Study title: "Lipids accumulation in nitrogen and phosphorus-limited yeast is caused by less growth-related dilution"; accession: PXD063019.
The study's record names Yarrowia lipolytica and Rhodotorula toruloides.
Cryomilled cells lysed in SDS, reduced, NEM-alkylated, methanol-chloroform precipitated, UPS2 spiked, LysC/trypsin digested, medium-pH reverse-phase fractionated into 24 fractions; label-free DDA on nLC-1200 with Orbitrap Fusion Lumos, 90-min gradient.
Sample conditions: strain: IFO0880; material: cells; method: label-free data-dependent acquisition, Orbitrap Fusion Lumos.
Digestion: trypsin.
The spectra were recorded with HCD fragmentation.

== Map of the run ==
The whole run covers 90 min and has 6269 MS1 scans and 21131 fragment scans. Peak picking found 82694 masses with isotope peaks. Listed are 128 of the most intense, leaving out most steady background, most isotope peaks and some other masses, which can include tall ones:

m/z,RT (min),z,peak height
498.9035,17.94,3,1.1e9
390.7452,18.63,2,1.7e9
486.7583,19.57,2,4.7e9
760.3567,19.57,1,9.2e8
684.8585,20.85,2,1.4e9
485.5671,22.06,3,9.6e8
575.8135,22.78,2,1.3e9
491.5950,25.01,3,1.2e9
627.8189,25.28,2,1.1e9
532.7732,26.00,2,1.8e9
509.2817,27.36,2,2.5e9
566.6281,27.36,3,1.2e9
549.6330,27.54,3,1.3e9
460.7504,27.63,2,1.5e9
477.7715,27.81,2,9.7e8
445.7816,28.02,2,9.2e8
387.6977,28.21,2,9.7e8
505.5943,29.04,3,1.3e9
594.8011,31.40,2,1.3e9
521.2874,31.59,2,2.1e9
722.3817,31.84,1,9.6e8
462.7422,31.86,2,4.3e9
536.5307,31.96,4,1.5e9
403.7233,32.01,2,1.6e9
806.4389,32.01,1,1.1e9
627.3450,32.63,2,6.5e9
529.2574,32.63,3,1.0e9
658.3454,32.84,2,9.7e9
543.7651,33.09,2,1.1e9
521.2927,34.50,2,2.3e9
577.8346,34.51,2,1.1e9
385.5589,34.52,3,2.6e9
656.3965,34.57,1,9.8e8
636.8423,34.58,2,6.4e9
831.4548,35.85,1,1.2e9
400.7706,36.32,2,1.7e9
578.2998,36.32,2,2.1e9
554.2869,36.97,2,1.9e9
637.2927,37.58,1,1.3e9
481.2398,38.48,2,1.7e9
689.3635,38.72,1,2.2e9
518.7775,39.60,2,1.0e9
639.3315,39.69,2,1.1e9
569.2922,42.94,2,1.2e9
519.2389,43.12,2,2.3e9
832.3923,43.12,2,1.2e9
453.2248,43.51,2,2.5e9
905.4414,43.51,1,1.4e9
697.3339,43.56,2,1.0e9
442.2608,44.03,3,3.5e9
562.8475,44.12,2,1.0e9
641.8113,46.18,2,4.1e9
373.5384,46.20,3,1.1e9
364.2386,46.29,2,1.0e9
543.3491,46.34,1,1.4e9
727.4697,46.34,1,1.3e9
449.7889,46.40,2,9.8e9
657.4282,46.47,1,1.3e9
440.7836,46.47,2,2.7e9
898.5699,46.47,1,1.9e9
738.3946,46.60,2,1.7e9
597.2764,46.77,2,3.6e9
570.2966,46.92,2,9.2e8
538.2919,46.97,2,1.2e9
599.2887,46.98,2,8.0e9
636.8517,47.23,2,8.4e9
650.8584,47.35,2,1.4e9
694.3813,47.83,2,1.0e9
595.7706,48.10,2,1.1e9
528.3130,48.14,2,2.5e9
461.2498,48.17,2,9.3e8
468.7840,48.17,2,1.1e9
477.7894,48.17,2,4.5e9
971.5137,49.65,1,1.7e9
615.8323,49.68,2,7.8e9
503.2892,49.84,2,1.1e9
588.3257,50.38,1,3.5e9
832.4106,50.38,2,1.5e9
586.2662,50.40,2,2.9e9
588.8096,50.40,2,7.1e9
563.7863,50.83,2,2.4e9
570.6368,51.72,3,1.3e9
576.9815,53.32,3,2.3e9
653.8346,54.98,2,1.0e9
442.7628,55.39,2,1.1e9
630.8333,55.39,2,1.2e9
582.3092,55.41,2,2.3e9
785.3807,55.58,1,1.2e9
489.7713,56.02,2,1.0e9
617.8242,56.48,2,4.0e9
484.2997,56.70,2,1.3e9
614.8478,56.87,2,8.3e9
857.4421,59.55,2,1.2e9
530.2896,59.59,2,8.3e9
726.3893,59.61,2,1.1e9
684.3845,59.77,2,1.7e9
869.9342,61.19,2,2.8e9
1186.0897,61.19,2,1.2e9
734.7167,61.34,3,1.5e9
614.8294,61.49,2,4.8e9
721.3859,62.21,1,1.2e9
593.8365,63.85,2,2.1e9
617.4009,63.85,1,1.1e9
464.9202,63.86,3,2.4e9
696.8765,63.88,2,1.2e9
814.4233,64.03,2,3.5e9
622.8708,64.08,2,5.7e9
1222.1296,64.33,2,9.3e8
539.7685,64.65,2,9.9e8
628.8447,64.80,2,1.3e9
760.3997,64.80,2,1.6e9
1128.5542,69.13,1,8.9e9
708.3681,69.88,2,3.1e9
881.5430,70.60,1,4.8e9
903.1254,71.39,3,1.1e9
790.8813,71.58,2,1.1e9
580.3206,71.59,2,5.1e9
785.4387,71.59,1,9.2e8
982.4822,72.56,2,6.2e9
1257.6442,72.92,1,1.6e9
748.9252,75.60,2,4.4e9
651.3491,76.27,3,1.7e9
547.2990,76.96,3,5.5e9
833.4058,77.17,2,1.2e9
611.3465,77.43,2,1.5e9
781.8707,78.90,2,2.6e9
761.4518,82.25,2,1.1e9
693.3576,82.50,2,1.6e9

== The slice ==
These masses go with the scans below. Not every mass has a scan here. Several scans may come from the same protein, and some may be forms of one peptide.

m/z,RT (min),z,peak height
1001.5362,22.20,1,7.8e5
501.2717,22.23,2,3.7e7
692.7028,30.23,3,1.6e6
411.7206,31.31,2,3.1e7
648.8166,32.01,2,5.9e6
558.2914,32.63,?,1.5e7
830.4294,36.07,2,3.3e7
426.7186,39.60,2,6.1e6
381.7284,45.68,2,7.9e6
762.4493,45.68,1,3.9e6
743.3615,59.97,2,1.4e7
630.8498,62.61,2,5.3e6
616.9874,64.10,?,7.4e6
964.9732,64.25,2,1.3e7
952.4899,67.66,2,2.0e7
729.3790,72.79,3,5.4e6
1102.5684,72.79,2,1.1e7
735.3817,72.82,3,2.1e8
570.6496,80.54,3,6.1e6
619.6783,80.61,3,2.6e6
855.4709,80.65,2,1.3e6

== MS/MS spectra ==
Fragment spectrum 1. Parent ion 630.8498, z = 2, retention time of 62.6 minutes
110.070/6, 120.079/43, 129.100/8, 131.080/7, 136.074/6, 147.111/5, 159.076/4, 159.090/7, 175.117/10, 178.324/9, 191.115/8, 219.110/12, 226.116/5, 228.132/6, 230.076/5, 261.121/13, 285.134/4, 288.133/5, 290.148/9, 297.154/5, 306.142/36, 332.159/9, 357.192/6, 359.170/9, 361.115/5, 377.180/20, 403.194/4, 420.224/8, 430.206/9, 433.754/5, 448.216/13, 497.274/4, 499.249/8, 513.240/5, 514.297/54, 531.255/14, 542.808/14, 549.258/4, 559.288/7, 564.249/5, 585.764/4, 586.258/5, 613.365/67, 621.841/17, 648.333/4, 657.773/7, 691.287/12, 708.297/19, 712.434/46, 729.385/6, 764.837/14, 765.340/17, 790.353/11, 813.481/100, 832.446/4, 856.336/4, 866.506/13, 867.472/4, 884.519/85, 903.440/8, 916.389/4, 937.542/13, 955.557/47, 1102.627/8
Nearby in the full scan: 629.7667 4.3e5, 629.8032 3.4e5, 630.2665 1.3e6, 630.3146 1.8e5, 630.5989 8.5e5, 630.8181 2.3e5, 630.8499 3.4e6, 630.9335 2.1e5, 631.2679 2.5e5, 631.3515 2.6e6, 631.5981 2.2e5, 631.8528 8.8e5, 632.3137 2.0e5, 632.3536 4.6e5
Assigned peaks: 175.117: y1, 514.297: y4, 613.365: y5, 712.434: y6, 813.481: y7, 884.519: y8, 955.557: y9, 1102.627: y10, 159.076: b2, 306.142: b3, 377.180: b4, 448.216: b5, 549.258: b6, 648.333: b7, 497.274: y4-NH3, 866.506: y8-H2O, 433.754: y8-H2O²⁺, 937.542: y9-H2O, 542.808: y10-H2O²⁺, 288.133: b3-H2O, 359.170: b4-H2O, 430.206: b5-H2O, 531.255: b6-H2O, 729.385: b8-H2O, 131.080: a2, 420.224: a5, 621.841: precursor-H2O²⁺, 219.110: int(AF), 290.148: int(AFA), 120.079: Imm-F
Hits: {"SAFAATVVPLER": "high"}

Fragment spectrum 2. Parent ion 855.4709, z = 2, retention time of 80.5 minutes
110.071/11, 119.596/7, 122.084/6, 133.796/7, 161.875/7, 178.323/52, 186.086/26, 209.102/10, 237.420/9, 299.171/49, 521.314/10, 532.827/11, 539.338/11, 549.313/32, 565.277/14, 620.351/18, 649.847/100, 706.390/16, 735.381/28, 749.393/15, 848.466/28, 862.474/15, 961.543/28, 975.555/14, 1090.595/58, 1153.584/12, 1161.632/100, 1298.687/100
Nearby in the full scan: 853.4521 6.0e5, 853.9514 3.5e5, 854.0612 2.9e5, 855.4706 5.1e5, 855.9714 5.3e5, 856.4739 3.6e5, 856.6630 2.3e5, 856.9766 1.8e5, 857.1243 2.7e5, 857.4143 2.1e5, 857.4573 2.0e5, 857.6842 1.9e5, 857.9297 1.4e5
Assigned peaks: 565.277: y5, 735.381: y7, 848.466: y8, 961.543: y9, 1090.595: y10, 1161.632: y11, 1298.687: y12, 649.847: y12²⁺, 706.390: y13²⁺, 186.086: b2, 299.171: b3, 549.313: b5, 620.351: b6, 749.393: b7, 862.474: b8, 975.555: b9, 209.102: int(HA), 110.071: Imm-H
Hits: {"ANLIHAEILAVTSAMR": "high"}

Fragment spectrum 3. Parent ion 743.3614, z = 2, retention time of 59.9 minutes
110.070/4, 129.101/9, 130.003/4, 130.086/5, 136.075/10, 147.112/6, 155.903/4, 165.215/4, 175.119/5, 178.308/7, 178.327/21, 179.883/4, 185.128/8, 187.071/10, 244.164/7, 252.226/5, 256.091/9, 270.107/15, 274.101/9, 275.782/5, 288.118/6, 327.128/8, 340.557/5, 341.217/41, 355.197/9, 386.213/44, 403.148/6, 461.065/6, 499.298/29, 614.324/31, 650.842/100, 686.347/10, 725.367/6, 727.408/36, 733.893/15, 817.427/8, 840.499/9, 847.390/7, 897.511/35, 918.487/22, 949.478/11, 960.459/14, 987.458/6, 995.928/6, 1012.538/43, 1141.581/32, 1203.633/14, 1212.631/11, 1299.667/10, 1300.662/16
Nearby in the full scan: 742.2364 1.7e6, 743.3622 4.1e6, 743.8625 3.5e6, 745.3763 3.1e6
Assigned peaks: 175.119: y1, 386.213: y3, 499.298: y4, 614.324: y5, 727.408: y6, 840.499: y7, 897.511: y8, 1012.538: y9, 1141.581: y10, 1212.631: y11, 187.071: b2, 274.101: b3, 256.091: b3-H2O, 327.128: b4-H2O, 270.107: int(ESA-H2O), 288.118: int(ESA), 403.148: int(SAED)
Hits: {"GESAEDGLLDLPNR": "high"}

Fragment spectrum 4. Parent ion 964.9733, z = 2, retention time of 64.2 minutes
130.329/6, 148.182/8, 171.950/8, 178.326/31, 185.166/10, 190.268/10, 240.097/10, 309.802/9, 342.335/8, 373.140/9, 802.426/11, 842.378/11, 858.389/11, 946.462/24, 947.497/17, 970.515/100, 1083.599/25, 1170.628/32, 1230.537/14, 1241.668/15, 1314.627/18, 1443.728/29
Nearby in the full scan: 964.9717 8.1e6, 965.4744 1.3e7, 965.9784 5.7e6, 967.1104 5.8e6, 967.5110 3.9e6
Assigned peaks: 802.426: y8, 970.515: y10, 1083.599: y11, 1170.628: y12, 1241.668: y13, 1443.728: y15
Hits: {"LDEQSDASLPAGLADEVAK": "fairly high"}

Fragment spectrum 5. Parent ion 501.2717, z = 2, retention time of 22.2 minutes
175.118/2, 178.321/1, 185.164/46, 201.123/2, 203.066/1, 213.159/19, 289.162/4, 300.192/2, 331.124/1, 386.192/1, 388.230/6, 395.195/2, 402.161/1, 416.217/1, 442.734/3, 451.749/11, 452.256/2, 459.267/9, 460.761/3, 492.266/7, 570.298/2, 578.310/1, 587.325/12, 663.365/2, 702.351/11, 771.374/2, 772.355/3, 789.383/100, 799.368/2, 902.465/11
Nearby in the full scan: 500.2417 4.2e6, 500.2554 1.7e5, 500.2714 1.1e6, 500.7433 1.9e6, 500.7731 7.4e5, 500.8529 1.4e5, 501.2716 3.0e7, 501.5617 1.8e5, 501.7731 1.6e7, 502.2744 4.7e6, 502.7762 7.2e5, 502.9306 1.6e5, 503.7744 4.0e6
Assigned peaks: 175.118: y1, 289.162: y2, 388.230: y3, 459.267: y4, 587.325: y5, 702.351: y6, 789.383: y7, 395.195: y7²⁺, 902.465: y8, 213.159: b2, 300.192: b3, 570.298: y5-NH3, 771.374: y7-H2O, 772.355: y7-NH3, 386.192: y7-H2O²⁺, 442.734: y8-H2O²⁺, 185.164: a2, 492.266: precursor-H2O²⁺, 201.123: int(LS), 203.066: int(SD), 331.124: int(SDQ), 402.161: int(SDQA)
Hits: {"VLSDQAVNR": "high"}

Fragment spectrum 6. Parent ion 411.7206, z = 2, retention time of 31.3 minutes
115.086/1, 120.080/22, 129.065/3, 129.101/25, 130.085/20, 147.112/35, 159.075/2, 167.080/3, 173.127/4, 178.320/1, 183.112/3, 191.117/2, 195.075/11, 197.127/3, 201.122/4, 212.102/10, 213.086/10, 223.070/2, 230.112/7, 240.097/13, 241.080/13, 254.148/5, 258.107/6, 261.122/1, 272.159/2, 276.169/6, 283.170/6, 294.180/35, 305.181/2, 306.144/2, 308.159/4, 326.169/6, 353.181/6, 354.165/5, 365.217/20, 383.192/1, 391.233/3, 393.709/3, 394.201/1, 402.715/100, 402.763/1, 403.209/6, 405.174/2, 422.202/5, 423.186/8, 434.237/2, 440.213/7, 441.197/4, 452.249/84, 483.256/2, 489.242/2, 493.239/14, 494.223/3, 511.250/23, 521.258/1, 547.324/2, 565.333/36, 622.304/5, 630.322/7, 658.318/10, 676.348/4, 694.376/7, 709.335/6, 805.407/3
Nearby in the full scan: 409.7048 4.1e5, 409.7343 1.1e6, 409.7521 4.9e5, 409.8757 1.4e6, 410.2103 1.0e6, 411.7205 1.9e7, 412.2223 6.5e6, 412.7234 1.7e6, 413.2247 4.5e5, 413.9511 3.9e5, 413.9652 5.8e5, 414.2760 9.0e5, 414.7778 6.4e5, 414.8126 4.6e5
Assigned peaks: 147.112: y1, 294.180: y2, 365.217: y3, 452.249: y4, 565.333: y5, 283.170: y5²⁺, 694.376: y6, 258.107: b2, 129.101: y1-H2O, 130.085: y1-NH3, 276.169: y2-H2O, 434.237: y4-H2O, 547.324: y5-H2O, 240.097: b2-H2O, 241.080: b2-NH3, 353.181: b3-H2O, 354.165: b3-NH3, 440.213: b4-H2O, 441.197: b4-NH3, 511.250: b5-H2O, 658.318: b6-H2O, 230.112: a2, 402.715: precursor-H2O²⁺, 403.209: precursor-NH3²⁺, 159.075: int(SA), 173.127: int(IS-CO), 183.112: int(IS-H2O), 201.122: int(IS), 254.148: int(ISA-H2O), 272.159: int(ISA), 306.144: int(SAF), 120.080: Imm-F
Hits: {"QEISAFK": "high"}

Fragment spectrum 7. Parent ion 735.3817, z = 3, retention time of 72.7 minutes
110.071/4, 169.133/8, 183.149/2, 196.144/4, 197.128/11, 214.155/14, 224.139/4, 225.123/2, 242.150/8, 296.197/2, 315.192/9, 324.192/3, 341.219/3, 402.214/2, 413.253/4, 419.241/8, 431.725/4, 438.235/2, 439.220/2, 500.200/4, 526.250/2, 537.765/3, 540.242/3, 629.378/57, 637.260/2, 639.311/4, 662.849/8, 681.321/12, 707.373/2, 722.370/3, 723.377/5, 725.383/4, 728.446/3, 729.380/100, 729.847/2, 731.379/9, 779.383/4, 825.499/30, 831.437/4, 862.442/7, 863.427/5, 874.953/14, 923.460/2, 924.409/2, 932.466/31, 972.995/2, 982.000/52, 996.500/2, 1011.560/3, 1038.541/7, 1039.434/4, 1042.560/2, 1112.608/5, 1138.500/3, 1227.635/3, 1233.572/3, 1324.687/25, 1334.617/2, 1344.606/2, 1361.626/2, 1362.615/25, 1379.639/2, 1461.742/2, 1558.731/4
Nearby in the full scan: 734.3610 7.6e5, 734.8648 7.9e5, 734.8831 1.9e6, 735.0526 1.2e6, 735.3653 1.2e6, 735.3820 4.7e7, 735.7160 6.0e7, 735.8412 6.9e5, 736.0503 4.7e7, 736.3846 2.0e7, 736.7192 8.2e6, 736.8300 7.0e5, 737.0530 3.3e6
Assigned peaks: 419.241: y3, 629.378: y5, 315.192: y5²⁺, 728.446: y6, 825.499: y7, 413.253: y7²⁺, 1011.560: y9, 1112.608: y10, 1227.635: y11, 1324.687: y12, 662.849: y12²⁺, 1461.742: y13, 731.379: y13²⁺, 831.437: y15²⁺, 874.953: y16²⁺, 932.466: y17²⁺, 982.000: y18²⁺, 1038.541: y19²⁺, 242.150: b2, 341.219: b3, 1379.639: b13, 402.214: y3-NH3, 722.370: y13-H2O²⁺, 923.460: y17-H2O²⁺, 972.995: y18-H2O²⁺, 224.139: b2-H2O, 225.123: b2-NH3, 324.192: b3-NH3, 438.235: b4-H2O, 439.220: b4-NH3, 526.250: b5-NH3, 725.383: b7-H2O, 862.442: b8-H2O, 863.427: b8-NH3, 431.725: b8-H2O²⁺, 537.765: b10-H2O²⁺, 1233.572: b12-NH3, 1361.626: b13-H2O, 1362.615: b13-NH3, 681.321: b13-H2O²⁺, 729.847: b14-H2O²⁺, 1558.731: b15-NH3, 779.383: b15-H2O²⁺, 214.155: a2, 729.380: precursor-H2O³⁺, 169.133: int(PV-CO), 197.128: int(PV), 500.200: int(PDTGE), 110.071: Imm-H
Hits: {"QLVDSSIHPDTGEPVPLPFR": "high"}

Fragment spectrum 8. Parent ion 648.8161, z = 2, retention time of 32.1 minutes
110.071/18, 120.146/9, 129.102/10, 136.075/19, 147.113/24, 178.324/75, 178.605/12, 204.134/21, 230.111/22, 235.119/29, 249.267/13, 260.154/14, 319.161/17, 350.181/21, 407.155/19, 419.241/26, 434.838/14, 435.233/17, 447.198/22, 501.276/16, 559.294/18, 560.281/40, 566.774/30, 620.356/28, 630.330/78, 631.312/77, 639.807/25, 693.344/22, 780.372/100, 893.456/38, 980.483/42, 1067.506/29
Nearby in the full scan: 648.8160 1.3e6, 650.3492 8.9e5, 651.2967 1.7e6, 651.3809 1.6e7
Assigned peaks: 147.113: y1, 204.134: y2, 319.161: y3, 693.344: y7, 780.372: y8, 893.456: y9, 980.483: y10, 230.111: b3, 129.102: y1-H2O, 639.807: precursor-H2O²⁺
Hits: {"GATSSLSSSLSN(deam)GK": "high"}

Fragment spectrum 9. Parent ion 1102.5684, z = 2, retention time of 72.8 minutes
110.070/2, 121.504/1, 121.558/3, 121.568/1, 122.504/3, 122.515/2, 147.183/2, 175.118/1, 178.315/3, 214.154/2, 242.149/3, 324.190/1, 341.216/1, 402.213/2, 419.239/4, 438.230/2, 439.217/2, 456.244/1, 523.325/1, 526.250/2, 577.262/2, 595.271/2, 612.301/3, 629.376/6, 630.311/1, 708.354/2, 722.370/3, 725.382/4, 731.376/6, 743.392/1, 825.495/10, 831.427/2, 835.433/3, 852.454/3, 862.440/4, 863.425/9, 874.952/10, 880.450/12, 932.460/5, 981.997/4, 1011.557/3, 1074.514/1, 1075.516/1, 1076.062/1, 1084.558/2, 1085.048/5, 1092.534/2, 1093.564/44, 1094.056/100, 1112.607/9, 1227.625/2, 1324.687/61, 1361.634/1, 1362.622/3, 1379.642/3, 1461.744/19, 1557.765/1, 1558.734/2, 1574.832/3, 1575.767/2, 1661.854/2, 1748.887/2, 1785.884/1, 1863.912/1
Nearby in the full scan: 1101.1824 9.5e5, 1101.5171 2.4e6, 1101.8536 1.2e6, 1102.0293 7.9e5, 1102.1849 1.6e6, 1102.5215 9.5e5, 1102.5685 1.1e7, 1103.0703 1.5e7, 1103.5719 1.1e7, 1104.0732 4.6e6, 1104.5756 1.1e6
The same neutral mass as scan 7, at another charge and at about the same time. The peaks in common include that scan's y11, y12, y13, y13²⁺, y15²⁺, y16²⁺, y17²⁺ and y18²⁺.
Assigned peaks: 175.118: y1, 419.239: y3, 629.376: y5, 825.495: y7, 1011.557: y9, 1112.607: y10, 1227.625: y11, 1324.687: y12, 1461.744: y13, 731.376: y13²⁺, 1574.832: y14, 1661.854: y15, 831.427: y15²⁺, 1748.887: y16, 874.952: y16²⁺, 1863.912: y17, 932.460: y17²⁺, 981.997: y18²⁺, 242.149: b2, 341.216: b3, 456.244: b4, 630.311: b6, 743.392: b7, 880.450: b8, 1092.534: b10, 1379.642: b13, 1575.767: b15, 1785.884: b17, 402.213: y3-NH3, 722.370: y13-H2O²⁺, 324.190: b3-NH3, 438.230: b4-H2O, 439.217: b4-NH3, 526.250: b5-NH3, 612.301: b6-H2O, 725.382: b7-H2O, 862.440: b8-H2O, 863.425: b8-NH3, 1074.514: b10-H2O, 1075.516: b10-NH3, 1361.634: b13-H2O, 1362.622: b13-NH3, 1557.765: b15-H2O, 1558.734: b15-NH3, 214.154: a2, 852.454: a8, 1093.564: precursor-H2O²⁺, 1094.056: precursor-NH3²⁺, 110.070: Imm-H
Hits: {"QLVDSSIHPDTGEPVPLPFR": "high"}

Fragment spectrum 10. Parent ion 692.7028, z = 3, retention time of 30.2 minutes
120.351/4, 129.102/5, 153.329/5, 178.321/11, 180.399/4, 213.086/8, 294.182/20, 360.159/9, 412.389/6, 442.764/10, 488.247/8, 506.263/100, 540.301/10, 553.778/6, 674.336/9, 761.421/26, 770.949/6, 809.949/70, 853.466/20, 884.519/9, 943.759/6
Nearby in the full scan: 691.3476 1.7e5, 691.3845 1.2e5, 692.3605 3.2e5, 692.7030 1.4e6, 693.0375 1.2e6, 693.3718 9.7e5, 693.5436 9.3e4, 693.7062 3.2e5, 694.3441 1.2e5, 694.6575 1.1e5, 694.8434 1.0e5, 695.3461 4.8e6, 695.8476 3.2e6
Assigned peaks: 884.519: y9, 442.764: y9²⁺, 761.421: y16²⁺, 809.949: y17²⁺, 853.466: y18²⁺, 129.102: y1-H2O
Hits: {"EIQSPPPSTSPAPAAATKPTK": "low"}

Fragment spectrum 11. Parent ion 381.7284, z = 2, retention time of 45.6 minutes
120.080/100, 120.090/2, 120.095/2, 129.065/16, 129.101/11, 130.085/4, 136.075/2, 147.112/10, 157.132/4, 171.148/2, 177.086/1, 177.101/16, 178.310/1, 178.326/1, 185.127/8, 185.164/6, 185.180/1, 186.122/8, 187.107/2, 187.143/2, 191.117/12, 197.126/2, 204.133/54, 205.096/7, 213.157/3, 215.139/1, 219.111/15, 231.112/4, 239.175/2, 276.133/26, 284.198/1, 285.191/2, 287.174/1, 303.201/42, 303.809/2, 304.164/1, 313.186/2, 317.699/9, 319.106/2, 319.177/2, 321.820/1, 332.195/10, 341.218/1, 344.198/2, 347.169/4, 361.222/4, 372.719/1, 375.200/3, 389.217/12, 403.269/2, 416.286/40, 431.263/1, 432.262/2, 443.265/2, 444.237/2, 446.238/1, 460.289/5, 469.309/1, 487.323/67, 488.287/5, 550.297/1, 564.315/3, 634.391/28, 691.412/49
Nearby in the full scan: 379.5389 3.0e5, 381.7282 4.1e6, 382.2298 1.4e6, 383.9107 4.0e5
Assigned peaks: 147.112: y1, 204.133: y2, 303.201: y3, 416.286: y4, 487.323: y5, 634.391: y6, 317.699: y6²⁺, 691.412: y7, 129.065: b2, 276.133: b3, 347.169: b4, 129.101: y1-H2O, 130.085: y1-NH3, 186.122: y2-H2O, 187.107: y2-NH3, 285.191: y3-H2O, 319.177: a4, 372.719: precursor-H2O²⁺, 157.132: int(AL-CO), 177.101: int(GF-CO), 185.127: int(AL), 185.164: int(LV-CO), 191.117: int(FA-CO), 205.096: int(GF), 213.157: int(LV), 219.111: int(FA), 284.198: int(ALV), 332.195: int(FAL), 341.218: int(ALVG), 389.217: int(GFAL), 431.263: int(FALV), 120.080: Imm-F
Hits: {"AGFALVGK": "high"}

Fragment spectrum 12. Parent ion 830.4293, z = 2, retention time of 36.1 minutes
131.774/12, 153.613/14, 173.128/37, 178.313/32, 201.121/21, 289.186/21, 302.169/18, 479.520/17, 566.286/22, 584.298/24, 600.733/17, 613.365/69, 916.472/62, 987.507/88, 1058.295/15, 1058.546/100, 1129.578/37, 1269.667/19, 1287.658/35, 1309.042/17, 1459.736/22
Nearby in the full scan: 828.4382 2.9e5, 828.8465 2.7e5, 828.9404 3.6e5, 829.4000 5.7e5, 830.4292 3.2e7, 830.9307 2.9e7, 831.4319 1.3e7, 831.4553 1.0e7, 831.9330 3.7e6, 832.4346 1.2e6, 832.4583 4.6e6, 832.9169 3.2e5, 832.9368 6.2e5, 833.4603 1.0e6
Assigned peaks: 289.186: y3, 613.365: y6, 916.472: y9, 987.507: y10, 1058.546: y11, 1129.578: y12, 1287.658: y14, 1459.736: y16, 201.121: b2, 302.169: b3, 584.298: b7-H2O, 173.128: a2
Hits: {"TVTAGTAAASSEPNLAAK": "high"}

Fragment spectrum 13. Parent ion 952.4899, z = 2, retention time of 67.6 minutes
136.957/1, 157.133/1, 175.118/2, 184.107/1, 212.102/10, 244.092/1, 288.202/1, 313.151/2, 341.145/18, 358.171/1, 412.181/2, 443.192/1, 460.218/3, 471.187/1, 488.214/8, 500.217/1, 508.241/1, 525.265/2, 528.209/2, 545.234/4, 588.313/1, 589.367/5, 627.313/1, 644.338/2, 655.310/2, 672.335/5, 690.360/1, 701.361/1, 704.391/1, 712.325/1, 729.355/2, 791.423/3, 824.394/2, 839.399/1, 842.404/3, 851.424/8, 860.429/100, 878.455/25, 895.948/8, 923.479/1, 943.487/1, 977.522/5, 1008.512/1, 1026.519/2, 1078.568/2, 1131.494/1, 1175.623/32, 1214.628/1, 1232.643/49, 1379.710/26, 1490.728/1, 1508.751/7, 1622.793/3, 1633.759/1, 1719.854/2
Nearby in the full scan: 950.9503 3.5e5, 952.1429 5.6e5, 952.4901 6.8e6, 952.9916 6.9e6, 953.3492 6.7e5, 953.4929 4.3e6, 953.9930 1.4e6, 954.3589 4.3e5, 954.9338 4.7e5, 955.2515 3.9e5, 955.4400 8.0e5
Assigned peaks: 175.118: y1, 288.202: y2, 589.367: y5, 704.391: y6, 791.423: y7, 878.455: y8, 977.522: y9, 1078.568: y10, 1175.623: y11, 588.313: y11²⁺, 1232.643: y12, 1379.710: y13, 690.360: y13²⁺, 1508.751: y14, 1622.793: y15, 1719.854: y16, 860.429: y16²⁺, 895.948: y17²⁺, 525.265: b5, 672.335: b6, 729.355: b7, 1026.519: b10, 1214.628: y12-H2O, 851.424: y16-H2O²⁺, 508.241: b5-NH3, 655.310: b6-NH3, 712.325: b7-NH3, 1008.512: b10-H2O, 157.133: a2, 644.338: a6, 701.361: a7, 943.487: precursor-H2O²⁺, 184.107: int(PN-CO), 212.102: int(PN), 244.092: int(NE), 341.145: int(PNE), 412.181: int(APNE), 488.214: int(PNEF), 545.234: int(PNEFG)
Hits: {"LAPNEFGPTVSSDSTLLR": "high"}

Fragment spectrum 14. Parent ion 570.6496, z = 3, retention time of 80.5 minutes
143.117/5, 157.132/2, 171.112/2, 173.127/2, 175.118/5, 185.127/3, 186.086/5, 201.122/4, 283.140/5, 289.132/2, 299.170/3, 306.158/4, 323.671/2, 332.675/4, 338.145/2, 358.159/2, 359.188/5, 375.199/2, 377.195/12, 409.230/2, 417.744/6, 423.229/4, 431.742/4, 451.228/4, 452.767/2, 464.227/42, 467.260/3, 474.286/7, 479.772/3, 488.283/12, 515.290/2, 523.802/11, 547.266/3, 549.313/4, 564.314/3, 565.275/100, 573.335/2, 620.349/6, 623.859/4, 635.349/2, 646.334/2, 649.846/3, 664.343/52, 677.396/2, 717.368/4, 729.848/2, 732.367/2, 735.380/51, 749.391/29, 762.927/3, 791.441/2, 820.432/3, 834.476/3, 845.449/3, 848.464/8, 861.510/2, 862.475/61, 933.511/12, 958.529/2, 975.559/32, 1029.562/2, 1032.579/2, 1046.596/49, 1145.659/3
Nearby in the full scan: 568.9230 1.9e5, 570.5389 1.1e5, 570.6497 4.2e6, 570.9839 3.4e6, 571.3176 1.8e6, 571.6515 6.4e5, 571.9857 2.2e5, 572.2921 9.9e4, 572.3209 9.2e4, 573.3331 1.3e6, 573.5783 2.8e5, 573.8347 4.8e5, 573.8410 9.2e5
Same neutral mass as scan 2, at another charge and at about the same time. Recurring here: scan 2's b6, b7, b8, b9, y5, y7, y8 and y12²⁺.
Assigned peaks: 175.118: y1, 306.158: y2, 377.195: y3, 464.227: y4, 565.275: y5, 283.140: y5²⁺, 664.343: y6, 332.675: y6²⁺, 735.380: y7, 848.464: y8, 649.846: y12²⁺, 762.927: y14²⁺, 186.086: b2, 299.170: b3, 549.313: b5, 620.349: b6, 749.391: b7, 375.199: b7²⁺, 862.475: b8, 431.742: b8²⁺, 975.559: b9, 488.283: b9²⁺, 1046.596: b10, 523.802: b10²⁺, 1145.659: b11, 573.335: b11²⁺, 623.859: b12²⁺, 289.132: y2-NH3, 547.266: y5-H2O, 646.334: y6-H2O, 323.671: y6-H2O²⁺, 717.368: y7-H2O, 359.188: y7-H2O²⁺, 732.367: b7-NH3, 845.449: b8-NH3, 423.229: b8-NH3²⁺, 958.529: b9-NH3, 479.772: b9-NH3²⁺, 1029.562: b10-NH3, 515.290: b10-NH3²⁺, 834.476: a8, 143.117: int(AV-CO), 157.132: int(LA-CO), 171.112: int(AV), 173.127: int(VT-CO), 185.127: int(LA), 201.122: int(VT), 338.145: int(HAE), 451.228: int(IHAE)
Hits: {"ANLIHAEILAVTSAMR": "high"}

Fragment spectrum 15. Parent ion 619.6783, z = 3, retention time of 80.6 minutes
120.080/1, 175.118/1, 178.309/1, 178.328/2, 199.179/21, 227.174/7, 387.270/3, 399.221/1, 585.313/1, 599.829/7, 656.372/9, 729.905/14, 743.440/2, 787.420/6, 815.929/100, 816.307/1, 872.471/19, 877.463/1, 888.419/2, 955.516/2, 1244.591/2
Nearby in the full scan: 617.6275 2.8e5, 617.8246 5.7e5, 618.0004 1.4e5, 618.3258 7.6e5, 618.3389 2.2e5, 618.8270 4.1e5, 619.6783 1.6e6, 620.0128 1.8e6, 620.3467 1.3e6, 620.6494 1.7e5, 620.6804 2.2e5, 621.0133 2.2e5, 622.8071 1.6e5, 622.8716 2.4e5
Assigned peaks: 175.118: y1, 387.270: y3, 743.440: y6, 955.516: y8, 599.829: y10²⁺, 656.372: y11²⁺, 729.905: y12²⁺, 787.420: y13²⁺, 815.929: y14²⁺, 872.471: y15²⁺, 227.174: b2, 399.221: b4, 199.179: a2, 120.080: Imm-F
Hits: {"LLGDFISRPDQLDVLR": "high"}

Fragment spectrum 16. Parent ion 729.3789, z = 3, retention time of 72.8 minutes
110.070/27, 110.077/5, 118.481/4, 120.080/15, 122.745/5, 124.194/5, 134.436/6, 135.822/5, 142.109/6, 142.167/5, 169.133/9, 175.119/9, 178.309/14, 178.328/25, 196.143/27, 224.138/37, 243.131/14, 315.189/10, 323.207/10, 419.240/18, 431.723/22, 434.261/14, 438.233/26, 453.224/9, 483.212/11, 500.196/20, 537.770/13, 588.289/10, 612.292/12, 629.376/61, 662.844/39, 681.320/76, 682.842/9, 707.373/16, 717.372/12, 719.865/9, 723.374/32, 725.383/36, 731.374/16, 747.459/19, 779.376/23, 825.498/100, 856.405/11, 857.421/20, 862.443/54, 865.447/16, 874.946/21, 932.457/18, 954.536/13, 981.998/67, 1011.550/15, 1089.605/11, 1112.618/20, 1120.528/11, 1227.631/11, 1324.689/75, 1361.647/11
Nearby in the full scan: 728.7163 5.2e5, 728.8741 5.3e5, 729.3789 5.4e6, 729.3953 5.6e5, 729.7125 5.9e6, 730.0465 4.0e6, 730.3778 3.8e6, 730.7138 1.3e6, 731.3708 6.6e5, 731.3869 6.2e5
Assigned peaks: none
Hits: none found

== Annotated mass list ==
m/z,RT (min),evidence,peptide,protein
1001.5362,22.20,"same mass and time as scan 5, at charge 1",VLSDQAVNR,RHTO0S06e07778g2_1 (A0A061AW83)
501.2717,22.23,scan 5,VLSDQAVNR,RHTO0S06e07778g2_1 (A0A061AW83)
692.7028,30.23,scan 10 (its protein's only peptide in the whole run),EIQSPPPSTSPAPAAATKPTK (uncertain),"Shugoshin C-terminal domain-containing protein (A0A2T0A7A7), if the peptide is right (rests on one peptide)"
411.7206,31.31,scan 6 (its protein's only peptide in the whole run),QEISAFK,Golgi SNAP receptor complex member 1 (A0A0K3CRN2) (rests on one peptide)
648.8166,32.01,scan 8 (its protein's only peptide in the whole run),GATSSLSSSLSN(deam)GK,BY PROTMAP: gi|472581711|gb|EMS19434.1| sphingosine-1-phosphate phosphatase 1 [Rhodosporidium toruloides NP11] gi|647398325|emb|CDR42128.1| RHTO0S06e10132g1_1 [Rhodosporidium toruloides] (A0A0K3CBN4) (rests on one peptide)
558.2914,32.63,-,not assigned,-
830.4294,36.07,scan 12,TVTAGTAAASSEPNLAAK,Proteophosphoglycan ppg4 (A0A2S9ZYB9)
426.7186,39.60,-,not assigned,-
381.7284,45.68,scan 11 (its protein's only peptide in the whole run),AGFALVGK,BY PROTMAP: gi|472584259|gb|EMS21865.1| arylalkylamine N-acetyltransferase [Rhodosporidium toruloides NP11] gi|647394415|emb|CDR35644.1| RHTO0S01e03950g1_1 [Rhodosporidium toruloides] (A0A0K3CM13) (rests on one peptide)
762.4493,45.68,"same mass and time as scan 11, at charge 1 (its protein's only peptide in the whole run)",AGFALVGK,BY PROTMAP: gi|472584259|gb|EMS21865.1| arylalkylamine N-acetyltransferase [Rhodosporidium toruloides NP11] gi|647394415|emb|CDR35644.1| RHTO0S01e03950g1_1 [Rhodosporidium toruloides] (A0A0K3CM13) (rests on one peptide)
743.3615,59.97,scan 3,GESAEDGLLDLPNR,Proteophosphoglycan ppg4 (A0A2S9ZYB9)
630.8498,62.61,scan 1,SAFAATVVPLER,Proteophosphoglycan ppg4 (A0A2S9ZYB9)
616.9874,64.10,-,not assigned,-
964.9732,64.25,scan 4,LDEQSDASLPAGLADEVAK,Sec7 domain-containing protein (A0A2T0ACF8)
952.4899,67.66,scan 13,LAPNEFGPTVSSDSTLLR,Proteophosphoglycan ppg4 (A0A2S9ZYB9)
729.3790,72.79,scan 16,not assigned,-
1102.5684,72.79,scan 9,QLVDSSIHPDTGEPVPLPFR,Sidoreflexin (A0A2T0A692)
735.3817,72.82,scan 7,QLVDSSIHPDTGEPVPLPFR,Sidoreflexin (A0A2T0A692)
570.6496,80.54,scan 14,ANLIHAEILAVTSAMR,Sec7 domain-containing protein (A0A2T0ACF8)
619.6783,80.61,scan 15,LLGDFISRPDQLDVLR,Sec7 domain-containing protein (A0A2T0ACF8)
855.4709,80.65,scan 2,ANLIHAEILAVTSAMR,Sec7 domain-containing protein (A0A2T0ACF8)

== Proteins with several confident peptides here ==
- Scans 1, 3, 12 and 13: 4 peptides of Proteophosphoglycan ppg4 (AAT19DRAFT_10915, A0A2S9ZYB9). These scans cover residues 250-263, 318-329, 338-355 and 518-535 of its 731 residues.
- Scans 2, 4, 14 and 15: 3 peptides of Sec7 domain-containing protein (AAT19DRAFT_13738, A0A2T0ACF8). These scans cover residues 30-45, 596-614 and 672-687 of its 1599 residues.